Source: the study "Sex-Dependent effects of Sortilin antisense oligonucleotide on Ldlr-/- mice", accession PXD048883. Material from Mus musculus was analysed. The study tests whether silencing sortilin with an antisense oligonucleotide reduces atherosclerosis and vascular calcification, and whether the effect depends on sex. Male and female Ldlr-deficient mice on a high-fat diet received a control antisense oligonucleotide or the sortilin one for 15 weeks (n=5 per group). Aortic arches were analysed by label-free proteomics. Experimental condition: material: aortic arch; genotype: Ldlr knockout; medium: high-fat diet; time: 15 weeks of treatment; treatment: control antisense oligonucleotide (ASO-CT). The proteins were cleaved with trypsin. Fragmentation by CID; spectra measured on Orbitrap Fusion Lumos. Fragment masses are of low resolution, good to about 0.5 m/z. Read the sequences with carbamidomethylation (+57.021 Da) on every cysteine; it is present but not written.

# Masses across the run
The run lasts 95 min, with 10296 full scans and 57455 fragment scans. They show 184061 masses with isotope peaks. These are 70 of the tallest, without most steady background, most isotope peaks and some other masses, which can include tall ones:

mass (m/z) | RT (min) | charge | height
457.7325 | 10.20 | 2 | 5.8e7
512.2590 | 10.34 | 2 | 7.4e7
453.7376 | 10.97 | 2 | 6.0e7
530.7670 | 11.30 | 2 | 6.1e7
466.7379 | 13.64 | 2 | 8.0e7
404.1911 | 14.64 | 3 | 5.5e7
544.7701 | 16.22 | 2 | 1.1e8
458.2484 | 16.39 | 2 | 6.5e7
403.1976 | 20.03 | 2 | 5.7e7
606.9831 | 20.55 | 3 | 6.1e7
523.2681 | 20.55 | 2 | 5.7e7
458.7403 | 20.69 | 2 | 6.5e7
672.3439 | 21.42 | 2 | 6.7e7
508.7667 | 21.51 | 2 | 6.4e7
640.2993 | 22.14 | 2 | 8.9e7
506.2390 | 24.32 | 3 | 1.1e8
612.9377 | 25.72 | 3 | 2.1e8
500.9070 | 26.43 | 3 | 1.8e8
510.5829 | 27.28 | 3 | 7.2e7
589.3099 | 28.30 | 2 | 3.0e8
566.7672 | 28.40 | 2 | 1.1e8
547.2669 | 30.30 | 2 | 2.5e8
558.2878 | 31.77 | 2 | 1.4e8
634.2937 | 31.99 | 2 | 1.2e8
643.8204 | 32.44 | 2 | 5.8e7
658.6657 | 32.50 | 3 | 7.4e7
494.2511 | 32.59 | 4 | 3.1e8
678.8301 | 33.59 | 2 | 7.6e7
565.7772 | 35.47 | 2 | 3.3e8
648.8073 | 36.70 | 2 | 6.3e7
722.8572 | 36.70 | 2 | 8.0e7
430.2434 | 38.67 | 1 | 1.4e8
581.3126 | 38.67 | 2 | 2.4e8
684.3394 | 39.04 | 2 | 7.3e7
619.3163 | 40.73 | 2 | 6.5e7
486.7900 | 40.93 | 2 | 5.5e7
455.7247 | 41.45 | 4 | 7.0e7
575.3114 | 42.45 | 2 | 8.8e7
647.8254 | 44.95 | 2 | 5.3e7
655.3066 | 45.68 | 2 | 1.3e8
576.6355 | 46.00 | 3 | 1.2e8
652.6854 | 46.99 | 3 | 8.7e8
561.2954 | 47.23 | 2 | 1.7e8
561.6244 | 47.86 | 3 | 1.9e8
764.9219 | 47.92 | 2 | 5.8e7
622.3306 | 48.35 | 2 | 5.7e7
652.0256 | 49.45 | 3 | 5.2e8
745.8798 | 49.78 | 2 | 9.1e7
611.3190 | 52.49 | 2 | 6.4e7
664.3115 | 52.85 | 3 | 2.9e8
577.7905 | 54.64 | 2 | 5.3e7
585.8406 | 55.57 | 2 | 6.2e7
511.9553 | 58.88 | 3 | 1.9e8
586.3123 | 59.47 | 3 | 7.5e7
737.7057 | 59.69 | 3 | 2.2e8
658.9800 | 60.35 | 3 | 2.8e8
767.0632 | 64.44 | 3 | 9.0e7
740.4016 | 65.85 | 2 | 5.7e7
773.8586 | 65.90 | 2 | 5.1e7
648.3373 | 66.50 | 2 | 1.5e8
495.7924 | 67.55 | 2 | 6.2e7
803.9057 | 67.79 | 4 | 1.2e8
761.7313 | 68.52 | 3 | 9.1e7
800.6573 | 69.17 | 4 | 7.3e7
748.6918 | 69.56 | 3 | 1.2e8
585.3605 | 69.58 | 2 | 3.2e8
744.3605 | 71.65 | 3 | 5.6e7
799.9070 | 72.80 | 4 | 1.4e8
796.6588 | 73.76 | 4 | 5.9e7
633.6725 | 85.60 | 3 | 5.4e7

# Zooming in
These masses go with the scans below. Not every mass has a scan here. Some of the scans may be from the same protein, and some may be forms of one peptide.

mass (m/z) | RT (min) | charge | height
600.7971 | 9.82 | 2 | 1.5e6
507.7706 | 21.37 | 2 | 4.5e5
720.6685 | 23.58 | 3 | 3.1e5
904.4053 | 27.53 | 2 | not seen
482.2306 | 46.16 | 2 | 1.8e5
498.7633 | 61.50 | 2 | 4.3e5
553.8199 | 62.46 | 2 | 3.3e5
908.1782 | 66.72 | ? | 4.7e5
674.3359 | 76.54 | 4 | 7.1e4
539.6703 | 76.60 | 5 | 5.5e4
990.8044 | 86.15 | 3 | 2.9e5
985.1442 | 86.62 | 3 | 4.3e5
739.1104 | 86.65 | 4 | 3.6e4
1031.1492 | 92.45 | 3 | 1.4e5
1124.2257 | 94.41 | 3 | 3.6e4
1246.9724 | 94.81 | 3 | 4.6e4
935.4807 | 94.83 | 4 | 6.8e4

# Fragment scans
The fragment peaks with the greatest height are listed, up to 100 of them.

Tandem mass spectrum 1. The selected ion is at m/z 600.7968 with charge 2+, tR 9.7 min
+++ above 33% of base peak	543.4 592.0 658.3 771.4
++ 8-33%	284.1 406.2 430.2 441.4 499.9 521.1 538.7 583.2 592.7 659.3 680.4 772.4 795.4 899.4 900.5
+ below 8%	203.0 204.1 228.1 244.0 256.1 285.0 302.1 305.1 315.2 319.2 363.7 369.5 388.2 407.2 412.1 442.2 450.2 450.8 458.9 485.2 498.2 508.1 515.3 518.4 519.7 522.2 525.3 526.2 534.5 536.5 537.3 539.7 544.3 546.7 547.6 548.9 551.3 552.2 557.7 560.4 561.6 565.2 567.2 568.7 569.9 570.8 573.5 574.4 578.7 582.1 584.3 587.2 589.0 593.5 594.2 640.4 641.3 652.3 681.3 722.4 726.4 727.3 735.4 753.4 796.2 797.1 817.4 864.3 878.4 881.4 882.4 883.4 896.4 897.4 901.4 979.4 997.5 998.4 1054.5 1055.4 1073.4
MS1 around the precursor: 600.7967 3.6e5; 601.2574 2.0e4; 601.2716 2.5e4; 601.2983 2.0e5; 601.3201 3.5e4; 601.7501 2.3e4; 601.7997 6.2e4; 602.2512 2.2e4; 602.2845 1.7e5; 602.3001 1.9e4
Possible peptides:
1) DSVQIHDTTGK (0.99)
From: Fibrinogen gamma chain (Fgg, Q8VCM7)
Peak labels:
m/z 204.1: y2
m/z 305.1: y3
m/z 406.2: y4
m/z 521.1: y5
m/z 658.3: y6
m/z 771.4: y7
m/z 899.4: y8
m/z 499.9: y9++
m/z 203.0: b2
m/z 302.1: b3
m/z 430.2: b4
m/z 680.4: b6
m/z 795.4: b7
m/z 896.4: b8
m/z 997.5: b9
m/z 1054.5: b10
m/z 881.4: y8-H2O
m/z 441.4: y8-H2O++
m/z 284.1: b3-H2O
m/z 525.3: b5-H2O
m/z 979.4: b9-H2O
m/z 515.3: a5
m/z 543.4: b5 or y10++
m/z 592.0: parent-H2O++
m/z 407.2: y4 13C
m/z 522.2: y5 13C
m/z 659.3: y6 13C
m/z 681.3: b6 13C
m/z 772.4: y7 13C
m/z 796.2: b7 13C
m/z 897.4: b8 13C
m/z 900.5: y8 13C
m/z 1055.4: b10 13C

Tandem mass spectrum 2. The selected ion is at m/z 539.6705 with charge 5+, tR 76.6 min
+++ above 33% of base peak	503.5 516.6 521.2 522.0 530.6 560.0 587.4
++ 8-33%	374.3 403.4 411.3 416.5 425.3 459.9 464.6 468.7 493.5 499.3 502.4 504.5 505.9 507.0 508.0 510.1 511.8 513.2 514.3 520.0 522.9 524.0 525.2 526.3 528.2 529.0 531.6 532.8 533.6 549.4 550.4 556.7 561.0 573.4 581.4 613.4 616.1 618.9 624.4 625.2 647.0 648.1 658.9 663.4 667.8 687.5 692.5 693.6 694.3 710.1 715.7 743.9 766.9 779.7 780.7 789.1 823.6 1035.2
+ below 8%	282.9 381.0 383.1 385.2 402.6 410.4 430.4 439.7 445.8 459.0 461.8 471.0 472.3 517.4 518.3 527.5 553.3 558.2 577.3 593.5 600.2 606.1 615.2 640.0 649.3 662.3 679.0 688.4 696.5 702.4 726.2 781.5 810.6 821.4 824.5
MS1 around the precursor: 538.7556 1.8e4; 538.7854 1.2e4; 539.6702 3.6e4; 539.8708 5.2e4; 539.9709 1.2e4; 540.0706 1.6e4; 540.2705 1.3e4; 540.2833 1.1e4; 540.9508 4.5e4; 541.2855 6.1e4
Possible peptides:
1) M[Oxidation]HDYDGNSLLDGLELSIAITHVHK (0.98)
From: Multiple coagulation factor deficiency protein 2 homolog (Mcfd2, Q8K5B2)
Peak labels:
m/z 503.5: y9++
m/z 560.0: y10++
m/z 766.9: y14++
m/z 823.6: y15++
m/z 587.4: y16+++
m/z 425.3: b7++
m/z 468.7: b8++
m/z 525.2: b9++
m/z 667.8: b12++
m/z 789.1: b14++

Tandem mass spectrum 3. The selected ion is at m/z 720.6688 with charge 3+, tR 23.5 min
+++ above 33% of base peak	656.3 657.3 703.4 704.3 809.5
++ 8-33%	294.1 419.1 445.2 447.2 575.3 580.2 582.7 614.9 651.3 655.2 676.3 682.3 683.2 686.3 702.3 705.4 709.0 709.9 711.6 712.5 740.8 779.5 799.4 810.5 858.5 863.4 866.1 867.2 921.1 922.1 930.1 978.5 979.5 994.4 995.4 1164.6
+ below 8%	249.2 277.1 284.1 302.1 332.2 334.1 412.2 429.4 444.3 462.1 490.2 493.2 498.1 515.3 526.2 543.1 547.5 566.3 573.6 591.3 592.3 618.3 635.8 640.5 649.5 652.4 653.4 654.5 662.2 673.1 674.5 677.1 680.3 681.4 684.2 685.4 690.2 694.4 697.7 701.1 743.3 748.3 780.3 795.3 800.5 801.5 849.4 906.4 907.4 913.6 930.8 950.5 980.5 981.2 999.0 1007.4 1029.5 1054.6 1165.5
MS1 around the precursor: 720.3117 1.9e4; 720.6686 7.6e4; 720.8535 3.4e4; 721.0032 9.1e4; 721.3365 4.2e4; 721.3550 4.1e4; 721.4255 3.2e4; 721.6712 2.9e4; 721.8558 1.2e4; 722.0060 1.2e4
Against scan 1, the neutral mass is about 959.41 Da heavier. Shared peaks include that scan's b3, b6 and b7.
Possible peptides:
1) DSVQIHDTTGKDCQ[Deamidated]EIANK (0.70)
2) DSVQIHDTTGKDCQEIAN[Deamidated]K (0.10)
From: Fibrinogen gamma chain (Fgg, Q8VCM7), if the peptide is right
Peak labels, taking the likeliest candidate:
m/z 332.2: y3
m/z 445.2: y4
m/z 703.4: y6
m/z 863.4: y7
m/z 978.5: y8
m/z 683.2: y12++
m/z 740.8: y13++
m/z 809.5: y14++
m/z 866.1: y15++
m/z 930.1: y16++
m/z 302.1: b3
m/z 680.3: b6
m/z 795.3: b7
m/z 649.5: b12++
m/z 858.5: b15++
m/z 950.5: b17++
m/z 685.4: y6-H2O
m/z 686.3: y6-NH3
m/z 921.1: y16-H2O++
m/z 284.1: b3-H2O
m/z 412.2: b4-H2O
m/z 1164.6: b11-H2O
m/z 582.7: y10++ or b11-H2O++
m/z 979.5: y17++ or b9-H2O
m/z 1165.5: b11-H2O 13C

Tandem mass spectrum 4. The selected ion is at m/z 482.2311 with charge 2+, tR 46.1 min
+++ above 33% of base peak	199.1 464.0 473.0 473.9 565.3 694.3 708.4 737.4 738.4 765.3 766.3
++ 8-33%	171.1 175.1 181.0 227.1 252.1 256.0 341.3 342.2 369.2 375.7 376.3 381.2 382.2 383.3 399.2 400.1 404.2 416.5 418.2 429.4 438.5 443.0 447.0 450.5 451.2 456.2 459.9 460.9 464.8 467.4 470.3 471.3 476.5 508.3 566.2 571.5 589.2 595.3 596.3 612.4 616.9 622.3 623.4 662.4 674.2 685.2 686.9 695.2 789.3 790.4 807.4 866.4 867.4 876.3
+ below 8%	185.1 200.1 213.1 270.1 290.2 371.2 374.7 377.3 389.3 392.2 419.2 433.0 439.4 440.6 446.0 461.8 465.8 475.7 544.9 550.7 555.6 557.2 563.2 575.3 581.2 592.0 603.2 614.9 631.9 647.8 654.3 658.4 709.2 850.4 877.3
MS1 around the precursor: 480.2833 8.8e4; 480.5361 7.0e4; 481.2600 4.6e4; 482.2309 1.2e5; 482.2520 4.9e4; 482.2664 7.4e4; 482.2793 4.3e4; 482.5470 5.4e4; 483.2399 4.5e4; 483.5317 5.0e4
Possible peptides:
1) DPKDFADR (0.90)
From: Vitamin D-binding protein (GC, Q3MHN5, Bos taurus), a common contaminant
Peak labels:
m/z 175.1: y1
m/z 290.2: y2
m/z 508.3: y4
m/z 623.4: y5
m/z 376.3: y6++
m/z 213.1: b2
m/z 341.3: b3
m/z 456.2: b4
m/z 603.2: b5
m/z 674.2: b6
m/z 789.3: b7
m/z 185.1: a2
m/z 575.3: a5
m/z 473.0: parent-H2O++

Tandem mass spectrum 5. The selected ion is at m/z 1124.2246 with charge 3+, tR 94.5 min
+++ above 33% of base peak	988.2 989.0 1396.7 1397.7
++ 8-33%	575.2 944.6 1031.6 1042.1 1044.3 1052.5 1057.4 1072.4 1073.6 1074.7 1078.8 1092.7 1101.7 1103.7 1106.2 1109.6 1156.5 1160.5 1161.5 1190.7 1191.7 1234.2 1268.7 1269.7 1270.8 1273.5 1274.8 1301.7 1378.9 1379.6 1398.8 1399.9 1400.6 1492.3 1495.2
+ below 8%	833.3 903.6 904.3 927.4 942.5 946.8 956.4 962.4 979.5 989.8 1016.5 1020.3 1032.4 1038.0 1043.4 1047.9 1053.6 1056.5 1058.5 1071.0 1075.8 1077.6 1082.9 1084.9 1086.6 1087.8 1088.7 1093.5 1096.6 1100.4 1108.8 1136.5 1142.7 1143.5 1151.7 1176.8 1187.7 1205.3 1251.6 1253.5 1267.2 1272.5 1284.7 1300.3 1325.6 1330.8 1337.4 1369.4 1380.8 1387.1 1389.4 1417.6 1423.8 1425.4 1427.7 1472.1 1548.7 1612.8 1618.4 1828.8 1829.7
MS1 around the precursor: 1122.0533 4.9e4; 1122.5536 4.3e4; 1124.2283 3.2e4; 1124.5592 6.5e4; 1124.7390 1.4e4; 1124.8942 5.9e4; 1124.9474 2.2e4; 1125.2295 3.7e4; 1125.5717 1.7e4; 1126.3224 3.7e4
Possible peptides:
1) EALNIGLTDEVLQPSDETTALEQAQEWLEK (0.90)
From: Ethylmalonyl-CoA decarboxylase (Echdc1, Q9D9V3)
Peak labels:
m/z 575.2: y4
m/z 1031.6: y8
m/z 1160.5: y9
m/z 1273.5: y10
m/z 988.2: y17++
m/z 1052.5: y18++
m/z 1330.8: y23++
m/z 1387.1: y24++
m/z 927.4: b9
m/z 1056.5: b10
m/z 1268.7: b12
m/z 1396.7: b13
m/z 1106.2: b21++
m/z 1143.5: y9-NH3
m/z 1427.7: y12-H2O
m/z 1251.6: b12-NH3
m/z 1379.6: b13-NH3
m/z 1032.4: y8 13C
m/z 1161.5: y9 13C
m/z 1269.7: b12 13C
m/z 1380.8: b13-NH3 13C
m/z 1397.7: b13 13C

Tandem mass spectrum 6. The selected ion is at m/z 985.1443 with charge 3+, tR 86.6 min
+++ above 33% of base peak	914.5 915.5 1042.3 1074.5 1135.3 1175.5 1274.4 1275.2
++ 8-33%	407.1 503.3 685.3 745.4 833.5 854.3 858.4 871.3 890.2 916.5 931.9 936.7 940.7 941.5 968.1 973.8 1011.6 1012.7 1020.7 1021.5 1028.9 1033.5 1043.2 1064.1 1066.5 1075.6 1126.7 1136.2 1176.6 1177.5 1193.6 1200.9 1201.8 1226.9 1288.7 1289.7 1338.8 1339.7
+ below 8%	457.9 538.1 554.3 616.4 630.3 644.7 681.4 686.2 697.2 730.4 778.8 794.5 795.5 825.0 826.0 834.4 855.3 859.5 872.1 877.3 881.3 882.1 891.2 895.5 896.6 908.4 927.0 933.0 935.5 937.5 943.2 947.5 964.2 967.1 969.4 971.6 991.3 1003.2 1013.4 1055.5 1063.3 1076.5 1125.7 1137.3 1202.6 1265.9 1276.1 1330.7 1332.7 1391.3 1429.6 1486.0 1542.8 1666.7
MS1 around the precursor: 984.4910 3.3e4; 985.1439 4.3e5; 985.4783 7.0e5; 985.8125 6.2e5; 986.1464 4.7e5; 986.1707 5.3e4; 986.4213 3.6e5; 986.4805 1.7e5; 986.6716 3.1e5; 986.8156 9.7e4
Possible peptides:
1) NYEFMWNPHLGYILTCPSNLGTGLR (0.99)
From: Creatine kinase B-type (Ckb, Q04447)
Peak labels:
m/z 503.3: y5
m/z 616.4: y6
m/z 730.4: y7
m/z 914.5: y9
m/z 457.9: y9++
m/z 1074.5: y10
m/z 1175.5: y11
m/z 1288.7: y12
m/z 936.7: y17++
m/z 1042.3: y19++
m/z 1135.3: y20++
m/z 1200.9: y21++
m/z 1274.4: y22++
m/z 1338.8: y23++
m/z 407.1: b3
m/z 554.3: b4
m/z 685.3: b5
m/z 871.3: b6
m/z 833.5: b13++
m/z 890.2: b14++
m/z 940.7: b15++
m/z 1020.7: b16++
m/z 854.3: b6-NH3
m/z 1011.6: b16-H2O++
m/z 1033.5: y19-NH3++ or y19-H2O++
m/z 686.2: b5 13C
m/z 855.3: b6-NH3 13C
m/z 872.1: b6 13C
m/z 915.5: y9 13C
m/z 1075.6: y10 13C
m/z 1176.6: y11 13C
m/z 1289.7: y12 13C

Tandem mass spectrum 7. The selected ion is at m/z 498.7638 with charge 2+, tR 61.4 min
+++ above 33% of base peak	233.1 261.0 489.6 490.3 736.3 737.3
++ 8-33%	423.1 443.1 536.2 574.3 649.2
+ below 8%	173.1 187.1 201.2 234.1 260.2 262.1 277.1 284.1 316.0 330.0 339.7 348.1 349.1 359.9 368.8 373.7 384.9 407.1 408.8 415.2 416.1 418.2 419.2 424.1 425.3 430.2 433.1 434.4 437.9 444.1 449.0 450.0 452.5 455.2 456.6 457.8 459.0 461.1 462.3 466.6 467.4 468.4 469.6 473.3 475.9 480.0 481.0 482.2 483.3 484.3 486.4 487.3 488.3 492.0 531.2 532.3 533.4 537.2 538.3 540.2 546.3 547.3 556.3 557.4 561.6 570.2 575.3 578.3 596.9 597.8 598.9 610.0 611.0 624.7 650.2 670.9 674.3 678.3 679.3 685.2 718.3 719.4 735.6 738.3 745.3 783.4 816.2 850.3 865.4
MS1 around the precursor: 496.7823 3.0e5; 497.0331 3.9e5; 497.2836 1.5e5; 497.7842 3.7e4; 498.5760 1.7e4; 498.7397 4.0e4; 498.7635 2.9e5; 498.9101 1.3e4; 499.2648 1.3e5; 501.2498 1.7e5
Possible peptides:
1) MQYSNILK (0.90)
From: Integrin alpha-D (Itgad, Q3V0T4)
Peak labels:
m/z 574.3: y5
m/z 423.1: b3
m/z 556.3: y5-H2O
m/z 489.6: parent-H2O++
m/z 424.1: b3 13C
m/z 557.4: y5-H2O 13C
m/z 575.3: y5 13C

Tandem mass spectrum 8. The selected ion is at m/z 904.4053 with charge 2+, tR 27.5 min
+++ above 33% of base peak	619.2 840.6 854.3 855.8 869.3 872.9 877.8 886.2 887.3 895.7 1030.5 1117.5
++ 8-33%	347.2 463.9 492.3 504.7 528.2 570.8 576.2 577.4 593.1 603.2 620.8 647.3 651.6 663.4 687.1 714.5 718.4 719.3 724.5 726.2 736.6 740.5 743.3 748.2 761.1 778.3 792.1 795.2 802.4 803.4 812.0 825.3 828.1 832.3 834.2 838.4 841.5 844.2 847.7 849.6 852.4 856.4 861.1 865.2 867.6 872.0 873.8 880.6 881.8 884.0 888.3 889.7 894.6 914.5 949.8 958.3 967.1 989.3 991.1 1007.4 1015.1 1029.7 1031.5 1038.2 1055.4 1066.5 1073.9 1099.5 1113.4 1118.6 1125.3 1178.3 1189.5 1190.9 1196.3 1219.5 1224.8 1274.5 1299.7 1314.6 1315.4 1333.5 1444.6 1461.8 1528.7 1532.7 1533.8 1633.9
Possible peptides:
1) M[Oxidation]QAESQSPTNVDLEDK (0.99)
From: 182 kDa tankyrase-1-binding protein (Tnks1bp1, P58871)
Peak labels:
m/z 619.2: y5
m/z 718.4: y6
m/z 832.3: y7
m/z 1030.5: y9
m/z 1117.5: y10
m/z 1461.8: y13
m/z 1532.7: y14
m/z 347.2: b3
m/z 778.3: b7
m/z 1189.5: b11
m/z 1099.5: y10-H2O
m/z 1314.6: y12-H2O
m/z 958.3: b9-H2O
m/z 1528.7: b14-H2O
m/z 895.7: parent-H2O++
m/z 1031.5: y9 13C
m/z 1118.6: y10 13C
m/z 1315.4: y12-H2O 13C
m/z 1533.8: y14 13C

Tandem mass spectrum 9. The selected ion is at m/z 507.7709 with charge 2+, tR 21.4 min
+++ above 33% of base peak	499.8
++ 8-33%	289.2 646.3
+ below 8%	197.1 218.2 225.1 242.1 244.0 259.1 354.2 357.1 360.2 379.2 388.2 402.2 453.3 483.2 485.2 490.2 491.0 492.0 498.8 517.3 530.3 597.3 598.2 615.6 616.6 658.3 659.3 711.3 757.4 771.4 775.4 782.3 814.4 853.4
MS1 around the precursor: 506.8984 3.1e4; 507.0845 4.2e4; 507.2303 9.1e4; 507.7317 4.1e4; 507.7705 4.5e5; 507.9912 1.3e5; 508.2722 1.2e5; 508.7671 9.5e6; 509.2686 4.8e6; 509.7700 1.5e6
Possible peptides:
1) DQIQGLQGR (0.90)
From: Fibroleukin (Fgl2, P12804)
Peak labels:
m/z 530.3: y5
m/z 658.3: y6
m/z 771.4: y7
m/z 244.0: b2
m/z 498.8: parent-H2O++
m/z 659.3: y6 13C

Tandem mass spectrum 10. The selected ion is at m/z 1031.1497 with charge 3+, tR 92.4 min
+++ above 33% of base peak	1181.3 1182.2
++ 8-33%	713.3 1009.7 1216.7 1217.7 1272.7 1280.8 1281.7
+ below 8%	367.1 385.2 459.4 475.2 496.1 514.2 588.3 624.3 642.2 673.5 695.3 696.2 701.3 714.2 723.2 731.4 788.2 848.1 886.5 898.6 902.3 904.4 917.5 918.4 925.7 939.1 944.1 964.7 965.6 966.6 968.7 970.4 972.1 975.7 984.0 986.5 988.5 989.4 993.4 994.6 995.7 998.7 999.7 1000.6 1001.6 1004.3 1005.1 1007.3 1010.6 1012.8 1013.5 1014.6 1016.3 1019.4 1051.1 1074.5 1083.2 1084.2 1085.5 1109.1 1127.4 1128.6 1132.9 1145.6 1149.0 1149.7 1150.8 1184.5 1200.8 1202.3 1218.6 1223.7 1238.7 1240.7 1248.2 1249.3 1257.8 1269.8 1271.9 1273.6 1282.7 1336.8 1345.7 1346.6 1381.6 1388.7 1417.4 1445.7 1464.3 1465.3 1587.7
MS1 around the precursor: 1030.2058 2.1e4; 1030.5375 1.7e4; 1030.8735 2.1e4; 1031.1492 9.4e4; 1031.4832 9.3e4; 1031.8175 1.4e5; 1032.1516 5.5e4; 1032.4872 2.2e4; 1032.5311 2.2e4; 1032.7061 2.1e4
Possible peptides:
1) EEGSEQAPVM[Oxidation]SEDELVSIIDGVLRDDDK (0.90)
From: Multiple coagulation factor deficiency protein 2 homolog (Mcfd2, Q8K5B2)
Peak labels:
m/z 1145.6: y10
m/z 1345.7: y12
m/z 1009.7: y18++
m/z 1083.2: y19++
m/z 1181.3: y21++
m/z 1216.7: y22++
m/z 1280.8: y23++
m/z 1417.4: y26++
m/z 731.4: b7
m/z 1074.5: b10
m/z 385.2: b4-H2O
m/z 713.3: b7-H2O
m/z 1346.6: y12 13C

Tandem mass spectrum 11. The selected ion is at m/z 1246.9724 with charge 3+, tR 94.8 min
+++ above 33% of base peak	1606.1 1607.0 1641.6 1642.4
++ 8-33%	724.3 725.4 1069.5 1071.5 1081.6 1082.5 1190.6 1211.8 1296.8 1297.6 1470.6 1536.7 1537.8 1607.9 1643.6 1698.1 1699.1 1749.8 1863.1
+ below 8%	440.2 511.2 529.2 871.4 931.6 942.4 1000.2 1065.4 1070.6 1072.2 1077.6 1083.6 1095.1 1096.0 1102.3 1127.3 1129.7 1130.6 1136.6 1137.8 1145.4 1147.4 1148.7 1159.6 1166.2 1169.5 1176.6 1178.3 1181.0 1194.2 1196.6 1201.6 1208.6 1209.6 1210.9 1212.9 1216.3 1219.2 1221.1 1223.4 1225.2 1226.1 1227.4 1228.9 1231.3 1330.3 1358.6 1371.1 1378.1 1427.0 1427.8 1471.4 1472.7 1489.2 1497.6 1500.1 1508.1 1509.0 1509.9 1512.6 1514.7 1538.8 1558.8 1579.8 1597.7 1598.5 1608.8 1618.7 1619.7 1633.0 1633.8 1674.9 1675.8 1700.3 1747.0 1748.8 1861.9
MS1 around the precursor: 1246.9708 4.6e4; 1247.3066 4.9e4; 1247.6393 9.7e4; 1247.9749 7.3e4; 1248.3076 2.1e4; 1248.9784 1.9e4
Possible peptides:
1) DQTIAPSSSLFNPEDFKPLDPTQEPIFPPELLR (0.99)
From: Xanthine dehydrogenase/oxidase (Xdh, Q00519)
Peak labels:
m/z 724.3: y6
m/z 871.4: y7
m/z 1081.6: y9
m/z 1536.7: y13
m/z 1861.9: y16
m/z 931.6: y16++
m/z 1069.5: y18++
m/z 1296.8: y22++
m/z 1606.1: y28++
m/z 1641.6: y29++
m/z 1698.1: y30++
m/z 529.2: b5
m/z 1358.6: b13
m/z 1749.8: b16
m/z 1378.1: b25++
m/z 1633.8: y14-H2O
m/z 440.2: b4-H2O
m/z 511.2: b5-H2O
m/z 1470.6: y25++ or b14-NH3
m/z 725.4: y6 13C
m/z 1537.8: y13 13C

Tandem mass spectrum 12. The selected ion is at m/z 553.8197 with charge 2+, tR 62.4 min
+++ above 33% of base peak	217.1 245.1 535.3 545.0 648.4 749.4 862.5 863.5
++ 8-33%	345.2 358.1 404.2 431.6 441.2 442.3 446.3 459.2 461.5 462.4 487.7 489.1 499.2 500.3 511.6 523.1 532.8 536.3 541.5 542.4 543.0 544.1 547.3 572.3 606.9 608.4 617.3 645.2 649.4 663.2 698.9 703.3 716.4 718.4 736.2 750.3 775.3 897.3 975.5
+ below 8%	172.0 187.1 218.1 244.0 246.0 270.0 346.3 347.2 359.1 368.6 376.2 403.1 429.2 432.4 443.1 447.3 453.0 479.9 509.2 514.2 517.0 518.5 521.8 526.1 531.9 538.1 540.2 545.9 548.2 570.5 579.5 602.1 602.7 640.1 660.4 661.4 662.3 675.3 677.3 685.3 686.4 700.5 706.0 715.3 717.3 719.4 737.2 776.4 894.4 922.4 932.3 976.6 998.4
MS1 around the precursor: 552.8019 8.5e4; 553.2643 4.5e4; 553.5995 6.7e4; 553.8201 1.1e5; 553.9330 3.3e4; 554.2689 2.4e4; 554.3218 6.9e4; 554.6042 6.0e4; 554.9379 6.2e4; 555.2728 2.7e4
Possible peptides:
1) MLITIMGTVK (0.90)
Peak labels:
m/z 347.2: y3
m/z 404.2: y4
m/z 535.3: y5
m/z 648.4: y6
m/z 749.4: y7
m/z 862.5: y8
m/z 975.5: y9
m/z 245.1: b2
m/z 358.1: b3
m/z 459.2: b4
m/z 572.3: b5
m/z 703.3: b6
m/z 441.2: b4-H2O
m/z 685.3: b6-H2O
m/z 217.1: a2
m/z 545.0: parent-H2O++
m/z 359.1: b3 13C
m/z 536.3: y5 13C
m/z 649.4: y6 13C
m/z 750.3: y7 13C
m/z 863.5: y8 13C
m/z 976.6: y9 13C

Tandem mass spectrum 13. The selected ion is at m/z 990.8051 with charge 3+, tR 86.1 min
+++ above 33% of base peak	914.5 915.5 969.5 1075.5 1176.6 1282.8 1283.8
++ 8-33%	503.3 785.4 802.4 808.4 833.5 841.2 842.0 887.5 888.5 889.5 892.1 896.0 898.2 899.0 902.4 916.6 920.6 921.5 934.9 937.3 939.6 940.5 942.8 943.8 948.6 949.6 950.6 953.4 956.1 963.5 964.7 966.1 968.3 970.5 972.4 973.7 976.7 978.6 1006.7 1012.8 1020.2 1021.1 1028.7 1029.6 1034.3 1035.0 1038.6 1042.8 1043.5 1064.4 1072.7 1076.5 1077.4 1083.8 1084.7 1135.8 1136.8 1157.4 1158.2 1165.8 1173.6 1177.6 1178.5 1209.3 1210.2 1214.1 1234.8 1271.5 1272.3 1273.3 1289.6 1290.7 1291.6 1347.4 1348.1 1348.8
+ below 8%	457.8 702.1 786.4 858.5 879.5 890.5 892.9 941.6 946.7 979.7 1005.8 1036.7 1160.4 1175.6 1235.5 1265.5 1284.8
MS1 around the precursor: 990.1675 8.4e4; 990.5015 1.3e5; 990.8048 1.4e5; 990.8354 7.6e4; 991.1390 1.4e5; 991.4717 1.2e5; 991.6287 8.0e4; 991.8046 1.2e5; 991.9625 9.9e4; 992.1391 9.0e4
Against scan 6, the neutral mass is about 16.98 Da heavier. The peaks in common include that scan's y5, y19++ and y20++. Shifted by that mass, divided by the ion's charge: that scan's b16++ to 1028.7, y21++ to 1209.3, y22++ to 1282.8, y23++ to 1347.4.
Possible peptides:
1) NYEFM[Oxidation]WNPHLGYILTCPSN[Deamidated]LGTGLR (0.90)
From: Creatine kinase B-type (Ckb, Q04447)
Peak labels:
m/z 503.3: y5
m/z 1075.5: y10
m/z 1176.6: y11
m/z 1289.6: y12
m/z 702.1: y13++
m/z 937.3: y17++
m/z 1042.8: y19++
m/z 1135.8: y20++
m/z 1209.3: y21++
m/z 1282.8: y22++
m/z 1347.4: y23++
m/z 1235.5: b9
m/z 898.2: b14++
m/z 948.6: b15++
m/z 1028.7: b16++
m/z 1234.8: b20++
m/z 1076.5: y10 13C
m/z 1177.6: y11 13C
m/z 1290.7: y12 13C

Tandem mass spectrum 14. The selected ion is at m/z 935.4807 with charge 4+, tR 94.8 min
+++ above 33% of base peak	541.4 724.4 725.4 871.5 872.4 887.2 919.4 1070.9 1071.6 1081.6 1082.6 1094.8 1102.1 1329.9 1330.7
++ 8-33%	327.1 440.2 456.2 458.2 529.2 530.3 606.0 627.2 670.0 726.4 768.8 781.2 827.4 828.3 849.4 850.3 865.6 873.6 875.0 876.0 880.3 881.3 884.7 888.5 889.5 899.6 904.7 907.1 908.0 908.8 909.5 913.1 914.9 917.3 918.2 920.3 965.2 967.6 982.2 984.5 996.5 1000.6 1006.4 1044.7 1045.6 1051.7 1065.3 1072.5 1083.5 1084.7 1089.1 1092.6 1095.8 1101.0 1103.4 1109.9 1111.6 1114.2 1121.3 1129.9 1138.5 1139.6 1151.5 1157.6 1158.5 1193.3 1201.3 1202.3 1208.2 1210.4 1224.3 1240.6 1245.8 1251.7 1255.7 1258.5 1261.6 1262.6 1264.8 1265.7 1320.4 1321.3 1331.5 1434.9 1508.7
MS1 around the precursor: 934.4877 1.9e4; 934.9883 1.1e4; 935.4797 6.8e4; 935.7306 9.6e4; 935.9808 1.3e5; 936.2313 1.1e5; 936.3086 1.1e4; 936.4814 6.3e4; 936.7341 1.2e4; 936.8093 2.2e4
The same neutral mass as scan 11, at another charge and at about the same time. Shared peaks include that scan's b5, y6, y7 and y9.
Possible peptides:
1) DQTIAPSSSLFNPEDFKPLDPTQEPIFPPELLR (0.99)
From: Xanthine dehydrogenase/oxidase (Xdh, Q00519)
Peak labels:
m/z 530.3: y4
m/z 627.2: y5
m/z 724.4: y6
m/z 871.5: y7
m/z 984.5: y8
m/z 1081.6: y9
m/z 541.4: y9++
m/z 606.0: y10++
m/z 670.0: y11++
m/z 1070.9: y28+++
m/z 1094.8: y29+++
m/z 458.2: b4
m/z 529.2: b5
m/z 1261.6: b12
m/z 1044.7: b19++
m/z 1102.1: b20++
m/z 1201.3: b22++
m/z 1329.9: b24++
m/z 1434.9: b26++
m/z 1508.7: b27++
m/z 327.1: b3-H2O
m/z 440.2: b4-H2O
m/z 725.4: y6 13C
m/z 872.4: y7 13C
m/z 1082.6: y9 13C

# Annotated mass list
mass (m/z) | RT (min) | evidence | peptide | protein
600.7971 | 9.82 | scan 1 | DSVQIHDTTGK | Fgg
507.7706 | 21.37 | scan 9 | DQIQGLQGR | Fgl2
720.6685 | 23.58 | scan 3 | DSVQIHDTTGKDCQ[Deamidated]EIANK (uncertain) | Fgg, if the peptide is right
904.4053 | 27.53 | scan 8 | M[Oxidation]QAESQSPTNVDLEDK | Tnks1bp1
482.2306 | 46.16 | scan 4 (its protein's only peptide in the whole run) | DPKDFADR | GC of Bos taurus, a contaminant (rests on one peptide)
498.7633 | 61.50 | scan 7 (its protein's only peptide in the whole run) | MQYSNILK | Itgad (rests on one peptide)
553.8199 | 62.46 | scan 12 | MLITIMGTVK | -
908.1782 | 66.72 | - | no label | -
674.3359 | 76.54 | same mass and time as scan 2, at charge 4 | M[Oxidation]HDYDGNSLLDGLELSIAITHVHK | Mcfd2
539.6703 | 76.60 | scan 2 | M[Oxidation]HDYDGNSLLDGLELSIAITHVHK | Mcfd2
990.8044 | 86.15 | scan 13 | NYEFM[Oxidation]WNPHLGYILTCPSN[Deamidated]LGTGLR | Ckb
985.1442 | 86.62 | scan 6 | NYEFMWNPHLGYILTCPSNLGTGLR | Ckb
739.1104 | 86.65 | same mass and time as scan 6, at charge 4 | NYEFMWNPHLGYILTCPSNLGTGLR | Ckb
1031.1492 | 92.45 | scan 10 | EEGSEQAPVM[Oxidation]SEDELVSIIDGVLRDDDK | Mcfd2
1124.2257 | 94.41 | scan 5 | EALNIGLTDEVLQPSDETTALEQAQEWLEK | Echdc1
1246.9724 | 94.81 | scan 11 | DQTIAPSSSLFNPEDFKPLDPTQEPIFPPELLR | Xdh
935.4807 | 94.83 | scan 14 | DQTIAPSSSLFNPEDFKPLDPTQEPIFPPELLR | Xdh

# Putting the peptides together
- Scans 2 and 10: 2 peptides of Multiple coagulation factor deficiency protein 2 homolog (Mcfd2, Q8K5B2). These scans cover residues 78-129 of its 145 residues.